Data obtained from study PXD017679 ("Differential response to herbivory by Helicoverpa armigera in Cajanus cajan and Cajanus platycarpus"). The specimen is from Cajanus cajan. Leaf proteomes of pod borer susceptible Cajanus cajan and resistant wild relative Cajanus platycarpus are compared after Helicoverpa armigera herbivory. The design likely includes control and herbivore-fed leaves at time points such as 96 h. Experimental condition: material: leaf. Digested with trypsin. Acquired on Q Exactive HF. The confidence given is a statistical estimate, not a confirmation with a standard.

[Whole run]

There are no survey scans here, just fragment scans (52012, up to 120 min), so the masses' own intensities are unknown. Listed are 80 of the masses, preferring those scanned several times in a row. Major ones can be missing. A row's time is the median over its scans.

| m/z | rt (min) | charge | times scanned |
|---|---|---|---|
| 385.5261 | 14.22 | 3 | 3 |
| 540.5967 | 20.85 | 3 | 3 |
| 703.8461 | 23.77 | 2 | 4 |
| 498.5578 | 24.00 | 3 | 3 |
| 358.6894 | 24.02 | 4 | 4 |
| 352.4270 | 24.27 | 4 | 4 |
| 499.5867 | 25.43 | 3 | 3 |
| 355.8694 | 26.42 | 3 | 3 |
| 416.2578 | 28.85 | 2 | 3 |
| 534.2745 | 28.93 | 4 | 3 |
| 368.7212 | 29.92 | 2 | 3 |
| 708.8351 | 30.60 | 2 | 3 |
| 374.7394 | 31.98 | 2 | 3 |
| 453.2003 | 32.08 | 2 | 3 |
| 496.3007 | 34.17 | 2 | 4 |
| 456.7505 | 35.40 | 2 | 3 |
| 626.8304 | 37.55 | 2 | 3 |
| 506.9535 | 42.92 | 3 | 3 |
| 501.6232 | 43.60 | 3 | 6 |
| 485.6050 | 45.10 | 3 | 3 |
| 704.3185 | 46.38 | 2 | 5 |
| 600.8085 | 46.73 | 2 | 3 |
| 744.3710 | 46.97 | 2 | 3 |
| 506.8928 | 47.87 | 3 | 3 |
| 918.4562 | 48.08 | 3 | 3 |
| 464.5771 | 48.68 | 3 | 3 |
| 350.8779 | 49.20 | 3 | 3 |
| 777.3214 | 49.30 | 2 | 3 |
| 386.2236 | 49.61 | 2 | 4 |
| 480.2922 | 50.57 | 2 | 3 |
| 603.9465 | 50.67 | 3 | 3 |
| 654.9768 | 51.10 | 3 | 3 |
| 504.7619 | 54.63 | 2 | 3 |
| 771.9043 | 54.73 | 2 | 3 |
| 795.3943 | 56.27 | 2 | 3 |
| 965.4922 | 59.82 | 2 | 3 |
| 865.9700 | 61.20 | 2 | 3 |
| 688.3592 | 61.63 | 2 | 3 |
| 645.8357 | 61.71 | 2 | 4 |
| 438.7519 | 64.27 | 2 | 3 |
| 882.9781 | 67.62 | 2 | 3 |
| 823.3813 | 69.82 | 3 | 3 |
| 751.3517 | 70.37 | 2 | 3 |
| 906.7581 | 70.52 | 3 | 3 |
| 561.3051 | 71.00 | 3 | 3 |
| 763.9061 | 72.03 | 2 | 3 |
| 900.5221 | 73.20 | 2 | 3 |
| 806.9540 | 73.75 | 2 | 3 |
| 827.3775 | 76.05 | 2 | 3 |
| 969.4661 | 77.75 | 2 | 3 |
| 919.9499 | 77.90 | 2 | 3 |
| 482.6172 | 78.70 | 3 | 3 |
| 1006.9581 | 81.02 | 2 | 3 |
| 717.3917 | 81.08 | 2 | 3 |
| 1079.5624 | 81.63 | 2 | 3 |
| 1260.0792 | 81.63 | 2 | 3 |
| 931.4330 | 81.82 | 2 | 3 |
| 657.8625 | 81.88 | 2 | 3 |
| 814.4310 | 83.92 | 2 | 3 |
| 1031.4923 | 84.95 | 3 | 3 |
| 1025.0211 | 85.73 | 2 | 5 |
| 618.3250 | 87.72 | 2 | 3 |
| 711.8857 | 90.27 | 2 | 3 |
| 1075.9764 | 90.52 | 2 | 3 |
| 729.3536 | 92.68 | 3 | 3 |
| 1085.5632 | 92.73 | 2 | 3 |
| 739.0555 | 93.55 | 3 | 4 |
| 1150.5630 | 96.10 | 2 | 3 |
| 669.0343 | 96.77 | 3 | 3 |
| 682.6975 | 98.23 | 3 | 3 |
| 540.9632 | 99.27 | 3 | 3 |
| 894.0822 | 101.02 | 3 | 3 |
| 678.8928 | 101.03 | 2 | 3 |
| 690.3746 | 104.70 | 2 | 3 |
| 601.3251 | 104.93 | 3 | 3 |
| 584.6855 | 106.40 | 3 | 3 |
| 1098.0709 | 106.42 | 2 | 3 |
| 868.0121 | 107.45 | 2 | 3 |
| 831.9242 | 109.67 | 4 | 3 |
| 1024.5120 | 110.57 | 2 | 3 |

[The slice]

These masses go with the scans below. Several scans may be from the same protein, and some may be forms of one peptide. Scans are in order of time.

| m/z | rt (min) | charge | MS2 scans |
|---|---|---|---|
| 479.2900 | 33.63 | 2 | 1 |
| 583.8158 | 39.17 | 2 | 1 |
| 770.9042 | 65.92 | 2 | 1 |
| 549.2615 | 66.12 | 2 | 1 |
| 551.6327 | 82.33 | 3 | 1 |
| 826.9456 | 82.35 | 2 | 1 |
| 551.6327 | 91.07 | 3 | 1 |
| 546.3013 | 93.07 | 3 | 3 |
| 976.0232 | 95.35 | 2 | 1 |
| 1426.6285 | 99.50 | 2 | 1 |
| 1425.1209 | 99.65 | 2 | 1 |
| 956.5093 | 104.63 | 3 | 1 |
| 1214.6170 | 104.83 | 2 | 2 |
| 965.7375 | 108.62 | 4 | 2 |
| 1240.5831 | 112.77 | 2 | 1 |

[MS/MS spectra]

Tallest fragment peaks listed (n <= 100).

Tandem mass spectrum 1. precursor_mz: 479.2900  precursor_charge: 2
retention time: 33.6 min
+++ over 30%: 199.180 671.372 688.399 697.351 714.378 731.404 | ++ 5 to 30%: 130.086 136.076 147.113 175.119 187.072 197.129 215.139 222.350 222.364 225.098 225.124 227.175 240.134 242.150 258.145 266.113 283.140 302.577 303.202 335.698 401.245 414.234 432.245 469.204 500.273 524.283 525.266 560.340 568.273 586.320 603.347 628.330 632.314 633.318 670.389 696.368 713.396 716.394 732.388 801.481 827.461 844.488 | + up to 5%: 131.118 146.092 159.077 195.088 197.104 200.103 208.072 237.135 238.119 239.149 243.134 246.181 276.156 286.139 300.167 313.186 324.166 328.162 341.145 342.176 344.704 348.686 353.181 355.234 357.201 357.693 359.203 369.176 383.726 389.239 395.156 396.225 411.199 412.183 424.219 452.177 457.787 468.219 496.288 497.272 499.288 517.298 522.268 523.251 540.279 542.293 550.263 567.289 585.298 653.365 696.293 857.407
Likeliest peptide: LIQK[Carbamyl]EGVK
Certainty: very likely, 85%
Not ruled out: [Carbamyl]-LIQKEGVK (long shot, 5%)
The fragments leave the site open.
What each peak is (first sequence):
130.086	y1-NH3
147.113	y1
199.180	a2
227.175	b2
246.181	y2
286.139	internal EGV
303.202	y3
355.234	b3
357.201	y6-H2O^2+
357.693	y6-NH3^2+
414.234	y4-H2O
432.245	y4
542.293	internal IQK[Carbamyl]E
586.320	y5-NH3
603.347	y5
713.396	y6-H2O
714.378	y6-NH3
731.404	y6
827.461	y7-NH3
844.488	y7

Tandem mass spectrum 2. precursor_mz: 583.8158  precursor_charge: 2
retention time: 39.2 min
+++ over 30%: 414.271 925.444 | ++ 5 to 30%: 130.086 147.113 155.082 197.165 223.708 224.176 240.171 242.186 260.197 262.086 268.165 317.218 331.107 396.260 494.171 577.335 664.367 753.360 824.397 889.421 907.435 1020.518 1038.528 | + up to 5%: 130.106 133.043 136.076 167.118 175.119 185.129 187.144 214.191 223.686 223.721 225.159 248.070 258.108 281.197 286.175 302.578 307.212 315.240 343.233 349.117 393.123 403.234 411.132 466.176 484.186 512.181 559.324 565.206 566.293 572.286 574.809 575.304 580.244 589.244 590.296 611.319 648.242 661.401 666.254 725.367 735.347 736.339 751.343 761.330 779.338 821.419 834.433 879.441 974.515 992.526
Likeliest peptide: KLTC[Carbamidomethyl]SYPGIK
Certainty: near certain, 99%
What each peak is:
130.086	y1-NH3
133.043	Imm-C(cam)
136.076	Imm-Y
147.113	y1
155.082	internal PG
214.191	a2
224.176	b2-H2O
225.159	b2-NH3
242.186	b2
248.070	internal C[Carbamidomethyl]S
260.197	y2
262.086	internal TC[Carbamidomethyl]
268.165	internal PGI
315.240	a3
317.218	y3
331.107	internal TC[Carbamidomethyl]S-H2O
343.233	b3
349.117	internal TC[Carbamidomethyl]S
393.123	internal C[Carbamidomethyl]SY-H2O
396.260	y4-H2O
411.132	internal C[Carbamidomethyl]SY
414.271	y4
512.181	internal TC[Carbamidomethyl]SY
572.286	b5-H2O
574.809	parent-H2O^2+
575.304	parent-NH3^2+
577.335	y5
590.296	b5
664.367	y6
725.367	a6
735.347	b6-H2O
736.339	b6-NH3
753.360	b6
824.397	y7
879.441	a8
889.421	b8-H2O
907.435	b8
925.444	y8
992.526	a9
1020.518	b9
1038.528	y9

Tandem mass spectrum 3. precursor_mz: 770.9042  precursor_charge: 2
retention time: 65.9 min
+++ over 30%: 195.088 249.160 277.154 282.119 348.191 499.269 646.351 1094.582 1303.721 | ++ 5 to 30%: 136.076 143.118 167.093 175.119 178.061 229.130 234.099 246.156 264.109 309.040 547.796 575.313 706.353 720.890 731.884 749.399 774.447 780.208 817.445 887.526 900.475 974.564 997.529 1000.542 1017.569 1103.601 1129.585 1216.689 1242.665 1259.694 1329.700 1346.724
Likeliest peptide: not identified

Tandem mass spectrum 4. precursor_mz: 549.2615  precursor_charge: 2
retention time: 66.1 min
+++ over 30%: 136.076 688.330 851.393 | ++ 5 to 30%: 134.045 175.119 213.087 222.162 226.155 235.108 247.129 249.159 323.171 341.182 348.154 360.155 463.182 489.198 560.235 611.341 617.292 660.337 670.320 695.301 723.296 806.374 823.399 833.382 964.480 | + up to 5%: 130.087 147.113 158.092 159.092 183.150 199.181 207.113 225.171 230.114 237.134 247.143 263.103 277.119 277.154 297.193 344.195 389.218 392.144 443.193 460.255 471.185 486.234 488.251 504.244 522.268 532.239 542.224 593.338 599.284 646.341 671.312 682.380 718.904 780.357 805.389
Likeliest peptide: KPDFEAYID
Certainty: near certain, 99%
What each peak is:
134.045	y1
136.076	Imm-Y
207.113	internal AY-CO
213.087	internal PD
226.155	b2
235.108	internal AY
247.129	y2
249.159	internal YI-CO
263.103	internal DF
277.119	internal FE
277.154	internal YI
323.171	b3-H2O
341.182	b3
348.154	internal FEA
360.155	internal PDF
392.144	internal DFE
460.255	a4
463.182	internal DFEA
488.251	b4
489.198	internal PDFE
560.235	internal PDFEA
599.284	b5-H2O
617.292	b5
660.337	a6
670.320	b6-H2O
688.330	b6
723.296	internal PDFEAY
823.399	a7
833.382	b7-H2O
851.393	b7
964.480	b8

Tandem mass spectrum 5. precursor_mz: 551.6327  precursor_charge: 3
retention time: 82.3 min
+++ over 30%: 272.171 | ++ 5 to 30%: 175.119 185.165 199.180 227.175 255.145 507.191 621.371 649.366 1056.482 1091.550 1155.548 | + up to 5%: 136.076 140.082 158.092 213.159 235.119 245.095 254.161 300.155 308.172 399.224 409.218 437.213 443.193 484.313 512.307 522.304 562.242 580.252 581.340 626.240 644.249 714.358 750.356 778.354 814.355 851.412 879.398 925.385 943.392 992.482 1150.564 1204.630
Likeliest peptide: ILVIEGLHPM[Oxidation]FDPR
Certainty: very likely, 90%
What each peak is:
158.092	y1-NH3
175.119	y1
185.165	internal LV-CO
199.180	a2
213.159	internal LV
227.175	b2
235.119	internal HP
245.095	internal PM[Oxidation]
254.161	y2-H2O
255.145	y2-NH3
272.171	y2
300.155	internal IEG
308.172	internal GLH
399.224	internal VIEG
437.213	internal EGLH
507.191	internal PM[Oxidation]FD
714.358	y6-CH4SO
778.354	y6
851.412	y7-CH4SO
1150.564	y10-CH4SO

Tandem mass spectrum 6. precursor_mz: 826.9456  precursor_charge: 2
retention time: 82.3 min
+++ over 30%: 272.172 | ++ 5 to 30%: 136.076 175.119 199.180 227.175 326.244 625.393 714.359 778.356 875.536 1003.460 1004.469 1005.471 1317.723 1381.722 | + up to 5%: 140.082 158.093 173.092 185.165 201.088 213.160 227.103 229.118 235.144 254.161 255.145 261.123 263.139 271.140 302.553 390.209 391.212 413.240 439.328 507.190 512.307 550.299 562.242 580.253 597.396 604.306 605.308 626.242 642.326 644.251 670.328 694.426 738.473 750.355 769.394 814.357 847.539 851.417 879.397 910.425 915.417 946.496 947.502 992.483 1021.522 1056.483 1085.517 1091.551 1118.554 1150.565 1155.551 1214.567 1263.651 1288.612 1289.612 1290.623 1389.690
The same neutral mass as scan 5, at another charge and at about the same time. Recurring here: that scan's b2, y1, y2 and y6.
Likeliest peptide: ILVIEGLHPM[Oxidation]FDPR
Certainty: near certain, 99%
What each peak is:
158.093	y1-NH3
175.119	y1
185.165	internal LV-CO
199.180	a2
213.160	internal LV
227.175	b2
254.161	y2-H2O
255.145	y2-NH3
272.172	y2
326.244	b3
413.240	internal IEGL
439.328	b4
507.190	internal PM[Oxidation]FD
597.396	a6
625.393	b6
714.359	y6-CH4SO
738.473	b7
778.356	y6
847.539	a8
851.417	y7-CH4SO
875.536	b8
915.417	y7
1021.522	y9-CH4SO
1085.517	y9
1150.565	y10-CH4SO
1214.567	y10
1263.651	y11-CH4SO
1317.723	b12-CH4SO
1381.722	b12

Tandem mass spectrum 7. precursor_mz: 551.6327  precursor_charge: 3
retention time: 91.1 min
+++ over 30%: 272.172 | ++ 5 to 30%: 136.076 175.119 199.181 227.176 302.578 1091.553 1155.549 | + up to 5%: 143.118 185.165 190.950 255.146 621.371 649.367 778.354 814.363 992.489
Same precursor as scan 5, but 9 min later. The peaks in common include scan 5's b2, y1, y2 and y6.
Likeliest peptide: ILVIEGLHPM[Oxidation]FDPR
Certainty: very likely, 90%
What each peak is:
175.119	y1
199.181	a2
227.176	b2
255.146	y2-NH3
272.172	y2
778.354	y6

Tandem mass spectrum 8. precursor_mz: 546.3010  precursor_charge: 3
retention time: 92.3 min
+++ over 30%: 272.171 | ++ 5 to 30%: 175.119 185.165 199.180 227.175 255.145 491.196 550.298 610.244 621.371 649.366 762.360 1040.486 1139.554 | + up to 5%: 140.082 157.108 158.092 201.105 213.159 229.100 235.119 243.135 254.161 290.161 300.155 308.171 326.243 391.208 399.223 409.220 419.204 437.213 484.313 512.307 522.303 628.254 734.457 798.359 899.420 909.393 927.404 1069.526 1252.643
Compared with scan 5, this peptide measures about 16.00 Da lighter. The peaks in common include scan 5's b2, y1 and y2. Shifted by that mass: that scan's y6 to 762.360.
Likeliest peptide: ILVIEGLHPMFDPR
Certainty: near certain, 99%
What each peak is:
157.108	y1-H2O
158.092	y1-NH3
175.119	y1
185.165	internal LV-CO
199.180	a2
201.105	internal PM-CO
213.159	internal LV
227.175	b2
229.100	internal PM
235.119	internal HP
243.135	internal IE
254.161	y2-H2O
255.145	y2-NH3
272.171	y2
300.155	internal IEG
308.171	internal GLH
326.243	b3
399.223	internal VIEG
437.213	internal EGLH
491.196	internal PMFD
762.360	y6
899.420	y7
1069.526	y9

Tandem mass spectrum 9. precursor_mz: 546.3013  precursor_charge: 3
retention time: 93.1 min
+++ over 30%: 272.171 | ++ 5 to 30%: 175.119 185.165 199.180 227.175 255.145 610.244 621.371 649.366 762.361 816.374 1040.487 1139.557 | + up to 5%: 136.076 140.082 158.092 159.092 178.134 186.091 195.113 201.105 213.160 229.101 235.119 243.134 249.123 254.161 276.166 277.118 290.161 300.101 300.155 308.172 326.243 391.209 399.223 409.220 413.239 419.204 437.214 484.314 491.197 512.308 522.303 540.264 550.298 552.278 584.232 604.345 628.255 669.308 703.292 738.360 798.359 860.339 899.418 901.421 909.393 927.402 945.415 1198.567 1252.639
The same precursor as scan 8. The peaks in common include scan 8's b2, b3, y1, y2, y6 and y7.
Likeliest peptide: ILVIEGLHPMFDPR
Certainty: near certain, 99%
What each peak is:
158.092	y1-NH3
175.119	y1
185.165	internal LV-CO
199.180	a2
201.105	internal PM-CO
213.160	internal LV
227.175	b2
229.101	internal PM
235.119	internal HP
243.134	internal IE
254.161	y2-H2O
255.145	y2-NH3
272.171	y2
300.155	internal IEG
308.172	internal GLH
326.243	b3
399.223	internal VIEG
413.239	internal IEGL
437.214	internal EGLH
491.197	internal PMFD
762.361	y6
899.418	y7
1198.567	y10

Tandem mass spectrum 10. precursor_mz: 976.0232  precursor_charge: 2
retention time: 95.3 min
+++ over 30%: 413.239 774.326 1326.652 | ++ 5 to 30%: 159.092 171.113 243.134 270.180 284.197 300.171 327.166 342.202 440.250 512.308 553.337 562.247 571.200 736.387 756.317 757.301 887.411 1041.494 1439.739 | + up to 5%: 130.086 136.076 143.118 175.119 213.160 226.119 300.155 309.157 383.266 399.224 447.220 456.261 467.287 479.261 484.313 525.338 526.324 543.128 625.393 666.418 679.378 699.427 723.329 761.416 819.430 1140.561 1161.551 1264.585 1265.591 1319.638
Likeliest peptide: AVIEVLPTQLIPDDNEGK
Certainty: near certain, 99%
What each peak is:
130.086	y1-NH3
143.118	a2
171.113	b2
213.160	internal VI
243.134	internal IE
284.197	b3
309.157	internal PTQ-H2O
327.166	internal PTQ
342.202	internal VIE
413.239	b4
440.250	internal LPTQ
447.220	y4
484.313	a5
512.308	b5
553.337	internal PTQLI
562.247	y5
571.200	internal PDDNE
625.393	b6
756.317	y7-H2O
757.301	y7-NH3
774.326	y7
887.411	y8
1326.652	y12
1439.739	y13

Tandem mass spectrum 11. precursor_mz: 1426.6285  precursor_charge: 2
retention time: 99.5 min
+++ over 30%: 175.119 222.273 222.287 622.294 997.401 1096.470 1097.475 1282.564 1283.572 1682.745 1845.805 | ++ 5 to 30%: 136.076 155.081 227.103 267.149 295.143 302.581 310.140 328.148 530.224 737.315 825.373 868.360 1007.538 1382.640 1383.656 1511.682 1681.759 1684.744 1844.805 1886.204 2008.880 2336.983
Likeliest peptide: FFYGPETYYGNEVSVVEMDGQFDR isolated at M+3
Certainty: very likely, 90%
What each peak is:
136.076	Imm-Y
175.119	y1
267.149	a2
295.143	b2
310.140	internal PET-H2O
328.148	internal PET
622.294	y5
737.315	y6
868.360	y7
997.401	y8
1096.470	y9
1097.475	y9 M+1
1282.564	y11
1283.572	y11 M+1
1681.759	y15
1844.805	y16
1845.805	y16 M+1

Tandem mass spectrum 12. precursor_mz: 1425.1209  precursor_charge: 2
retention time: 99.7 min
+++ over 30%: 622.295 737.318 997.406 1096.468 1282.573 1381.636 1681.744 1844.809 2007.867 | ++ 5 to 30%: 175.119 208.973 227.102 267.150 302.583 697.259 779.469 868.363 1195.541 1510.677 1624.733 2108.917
Likeliest peptide: FFYGPETYYGNEVSVVEMDGQFDR
Certainty: near certain, 99%
What each peak is:
175.119	y1
227.102	internal PE
267.150	a2
622.295	y5
737.318	y6
868.363	y7
997.406	y8
1096.468	y9
1195.541	y10
1282.573	y11
1381.636	y12
1510.677	y13
1624.733	y14
1681.744	y15
1844.809	y16
2007.867	y17
2108.917	y18

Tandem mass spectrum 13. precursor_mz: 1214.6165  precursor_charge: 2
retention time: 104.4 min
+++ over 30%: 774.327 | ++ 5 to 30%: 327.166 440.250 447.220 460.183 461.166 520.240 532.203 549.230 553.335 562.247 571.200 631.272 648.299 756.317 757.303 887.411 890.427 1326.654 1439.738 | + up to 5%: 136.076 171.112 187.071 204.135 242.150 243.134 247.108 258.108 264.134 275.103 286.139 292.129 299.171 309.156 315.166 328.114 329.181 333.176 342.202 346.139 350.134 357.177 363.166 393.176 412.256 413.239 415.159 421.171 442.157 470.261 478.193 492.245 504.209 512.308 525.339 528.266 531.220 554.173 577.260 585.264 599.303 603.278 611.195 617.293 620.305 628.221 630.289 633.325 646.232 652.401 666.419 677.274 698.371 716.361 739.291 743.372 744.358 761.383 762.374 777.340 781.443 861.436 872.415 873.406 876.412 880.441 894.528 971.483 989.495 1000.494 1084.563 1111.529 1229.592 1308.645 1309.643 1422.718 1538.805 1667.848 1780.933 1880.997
Against scan 10, the neutral mass is about 477.19 Da heavier. Shared peaks include that scan's y4, y5, y7, y8, y12 and y13. Shifted by that mass: scan 10's b2 to 648.299 (b6 here), b3 to 761.383 (b7 here), b4 to 890.427 (b8 here), b5 to 989.495 (b9 here).
Likeliest peptide: QYADAVIEVLPTQLIPDDNEGK
Certainty: near certain, 99%
What each peak is:
136.076	Imm-Y
171.112	internal AV
187.071	internal AD
204.135	y2
242.150	internal QL
243.134	internal IE
258.108	internal ADA
264.134	a2
275.103	b2-NH3
286.139	internal DAV
292.129	b2
309.156	internal PTQ-H2O
315.166	y3-H2O
327.166	internal PTQ
328.114	internal PDD
333.176	y3
342.202	internal VIE
346.139	b3-NH3
350.134	internal YAD
357.177	internal ADAV
363.166	b3
413.239	internal AVIE
421.171	internal YADA
440.250	internal LPTQ
442.157	internal PDDN
447.220	y4
460.183	b4-H2O
461.166	b4-NH3
478.193	b4
531.220	b5-H2O
532.203	b5-NH3
549.230	b5
553.335	internal PTQLI
562.247	y5
571.200	internal PDDNE
620.305	a6
628.221	internal PDDNEG
630.289	b6-H2O
631.272	b6-NH3
648.299	b6
677.274	y6
743.372	b7-H2O
744.358	b7-NH3
756.317	y7-H2O
757.303	y7-NH3
761.383	b7
774.327	y7
872.415	b8-H2O
873.406	b8-NH3
887.411	y8
890.427	b8
971.483	b9-H2O
989.495	b9
1000.494	y9
1084.563	b10-H2O
1111.529	y10-NH3
1229.592	y11
1308.645	y12-H2O
1309.643	y12-H2O M+1
1326.654	y12
1422.718	y13-NH3
1439.738	y13
1538.805	y14
1667.848	y15
1780.933	y16

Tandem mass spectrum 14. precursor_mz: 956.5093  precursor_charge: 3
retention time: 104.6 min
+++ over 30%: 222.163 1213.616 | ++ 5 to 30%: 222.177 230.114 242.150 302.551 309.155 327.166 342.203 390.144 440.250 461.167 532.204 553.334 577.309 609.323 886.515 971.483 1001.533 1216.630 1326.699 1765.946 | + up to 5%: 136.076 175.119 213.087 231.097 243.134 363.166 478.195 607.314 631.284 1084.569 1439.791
Likeliest peptide: QYADAVIEVLPTQLIPDDNEGK[Carbamidomethyl]ILR
Certainty: long shot, 35%
What each peak is:
136.076	Imm-Y
175.119	y1
213.087	internal PD
230.114	internal TQ
242.150	internal QL
243.134	internal IE
309.155	internal PTQ-H2O
327.166	internal PTQ
342.203	internal VIE
363.166	b3
440.250	internal LPTQ
461.167	b4-NH3
478.195	b4
532.204	b5-NH3
553.334	internal PTQLI
607.314	y10^2+
886.515	y7
971.483	b9-H2O
1001.533	y8
1084.569	b10-H2O
1213.616	y10
1326.699	y11
1439.791	y12
1765.946	y15

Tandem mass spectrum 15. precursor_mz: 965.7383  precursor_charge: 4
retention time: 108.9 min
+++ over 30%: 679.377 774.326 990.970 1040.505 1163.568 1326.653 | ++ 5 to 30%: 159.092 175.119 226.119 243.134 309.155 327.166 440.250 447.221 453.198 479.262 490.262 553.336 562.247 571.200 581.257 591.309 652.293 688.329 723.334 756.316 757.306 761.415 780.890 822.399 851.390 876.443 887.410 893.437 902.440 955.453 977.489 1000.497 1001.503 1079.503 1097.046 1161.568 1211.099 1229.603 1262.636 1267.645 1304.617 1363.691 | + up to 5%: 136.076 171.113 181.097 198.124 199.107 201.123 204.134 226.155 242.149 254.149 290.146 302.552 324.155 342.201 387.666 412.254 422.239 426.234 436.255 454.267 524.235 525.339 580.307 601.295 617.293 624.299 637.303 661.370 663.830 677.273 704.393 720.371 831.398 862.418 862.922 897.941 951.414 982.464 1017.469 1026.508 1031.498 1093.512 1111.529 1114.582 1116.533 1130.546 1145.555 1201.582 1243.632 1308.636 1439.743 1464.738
Relative to scan 13, the neutral mass is about 1431.71 Da heavier. The peaks in common include scan 13's y5, y6, y7, y8, y9, y11, y12 and y13.
Likeliest peptide: KPDFEAYIDPQKQYADAVIEVLPTQLIPDDNEGK
Certainty: near certain, 99%
What each peak is:
136.076	Imm-Y
171.113	internal AV
181.097	internal PT-H2O
198.124	internal PQ-CO
199.107	internal PT
204.134	y2
226.119	internal PQ
226.155	b2
242.149	internal QL
243.134	internal IE
309.155	internal PTQ-H2O
324.155	b3-NH3
327.166	internal PTQ
342.201	internal VIE
387.666	y7^2+
440.250	internal LPTQ
447.221	y4
553.336	internal PTQLI
562.247	y5
571.200	internal PDDNE
617.293	b5
637.303	b16^3+
663.830	y12^2+
677.273	y6
688.329	b6
720.371	y13^2+
756.316	y7-H2O
757.306	y7-NH3
774.326	y7
780.890	b13^2+
851.390	b7
862.418	b14^2+
862.922	b14^2+ M+1
887.410	y8
897.941	b15^2+
955.453	b16^2+
982.464	b17-NH3^2+
990.970	b17^2+
1000.497	y9
1001.503	y9 M+1
1031.498	b18-H2O^2+
1040.505	b18^2+
1079.503	b9
1097.046	b19^2+
1111.529	y10-NH3
1161.568	b20^2+
1211.099	b21^2+
1229.603	y11
1267.645	b22^2+
1304.617	b11
1308.636	y12-H2O
1326.653	y12
1439.743	y13

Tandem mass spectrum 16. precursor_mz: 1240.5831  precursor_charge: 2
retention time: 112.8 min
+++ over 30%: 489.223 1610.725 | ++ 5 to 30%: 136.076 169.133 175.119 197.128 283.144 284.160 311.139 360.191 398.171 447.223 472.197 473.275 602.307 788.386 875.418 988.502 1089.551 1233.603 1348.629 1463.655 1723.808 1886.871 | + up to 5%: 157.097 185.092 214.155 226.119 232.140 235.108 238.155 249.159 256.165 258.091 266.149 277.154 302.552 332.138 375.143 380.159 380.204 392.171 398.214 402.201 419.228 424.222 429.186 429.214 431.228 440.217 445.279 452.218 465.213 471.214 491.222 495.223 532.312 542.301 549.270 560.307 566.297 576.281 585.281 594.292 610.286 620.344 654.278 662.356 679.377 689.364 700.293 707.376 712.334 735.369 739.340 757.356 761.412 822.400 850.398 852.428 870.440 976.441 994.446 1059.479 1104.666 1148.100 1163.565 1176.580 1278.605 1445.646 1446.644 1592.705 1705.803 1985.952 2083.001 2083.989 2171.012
Likeliest peptide: YFSPVYLFDDGSTISWIPC[Carbamidomethyl]GR
Certainty: near certain, 99%
What each peak is:
136.076	Imm-Y
157.097	internal SP-CO
169.133	internal PV-CO
175.119	y1
185.092	internal SP
197.128	internal PV
232.140	y2
235.108	internal FS
249.159	internal YL-CO
258.091	internal PC[Carbamidomethyl]
266.149	internal SPV-H2O
277.154	internal YL
283.144	a2
284.160	internal SPV
311.139	b2
360.191	internal PVY
375.143	y3-NH3
380.159	b3-H2O
392.171	y3
398.171	b3
424.222	internal YLF
431.228	internal FSPV
447.223	internal SPVY
471.214	y4-H2O
472.197	y4-NH3
473.275	internal PVYL
489.223	y4
495.223	b4
566.297	a5
576.281	b5-H2O
585.281	y5-NH3
594.292	b5
602.307	y5
620.344	internal PVYLF
735.369	internal PVYLFD
739.340	b6-H2O
757.356	b6
788.386	y6
852.428	b7-H2O
870.440	b7
875.418	y7
988.502	y8
1089.551	y9
1176.580	y10
1233.603	y11
1348.629	y12
1445.646	y13-H2O
1446.644	y13-H2O M+1
1463.655	y13
1592.705	y14-H2O
1610.725	y14
1705.803	y15-H2O
1723.808	y15
1886.871	y16
1985.952	y17
2083.001	y18
2083.989	y18 M+1

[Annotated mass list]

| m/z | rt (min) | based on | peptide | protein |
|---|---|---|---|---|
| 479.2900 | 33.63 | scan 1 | LIQK[Carbamyl]EGVK (site uncertain) | Phosphoribulokinase (A0A151SI13) |
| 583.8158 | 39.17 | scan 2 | KLTC[Carbamidomethyl]SYPGIK | Phosphoribulokinase (A0A151SI13) |
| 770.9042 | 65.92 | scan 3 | unknown | - |
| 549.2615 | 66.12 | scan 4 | KPDFEAYID | Phosphoribulokinase (A0A151SI13) |
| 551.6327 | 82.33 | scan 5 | ILVIEGLHPM[Oxidation]FDPR | Phosphoribulokinase (A0A151SI13) |
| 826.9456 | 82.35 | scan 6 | ILVIEGLHPM[Oxidation]FDPR | Phosphoribulokinase (A0A151SI13) |
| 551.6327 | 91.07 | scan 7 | ILVIEGLHPM[Oxidation]FDPR | Phosphoribulokinase (A0A151SI13) |
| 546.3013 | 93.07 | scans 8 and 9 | ILVIEGLHPMFDPR | Phosphoribulokinase (A0A151SI13) |
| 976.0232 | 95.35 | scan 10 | AVIEVLPTQLIPDDNEGK | Phosphoribulokinase (A0A151SI13) |
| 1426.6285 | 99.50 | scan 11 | FFYGPETYYGNEVSVVEMDGQFDR isolated at M+3 | Phosphoribulokinase (A0A151SI13) |
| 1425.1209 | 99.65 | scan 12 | FFYGPETYYGNEVSVVEMDGQFDR | Phosphoribulokinase (A0A151SI13) |
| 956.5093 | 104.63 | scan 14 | QYADAVIEVLPTQLIPDDNEGK[Carbamidomethyl]ILR (only a guess) | Phosphoribulokinase (A0A151SI13), if the peptide is right |
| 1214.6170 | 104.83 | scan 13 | QYADAVIEVLPTQLIPDDNEGK | Phosphoribulokinase (A0A151SI13) |
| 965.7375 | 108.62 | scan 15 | KPDFEAYIDPQKQYADAVIEVLPTQLIPDDNEGK | Phosphoribulokinase (A0A151SI13) |
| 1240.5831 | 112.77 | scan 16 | YFSPVYLFDDGSTISWIPC[Carbamidomethyl]GR | Phosphoribulokinase (A0A151SI13) |

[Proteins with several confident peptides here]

- Scans 1, 2, 4, 5, 6, 7, 8, 9, 10, 11, 12, 13, 15 and 16: 9 peptides of Phosphoribulokinase (KK1_000611, A0A151SI13). These scans cover residues 181-194, 239-272 and 278-340 of its 411 residues. Scan 14 may belong here too.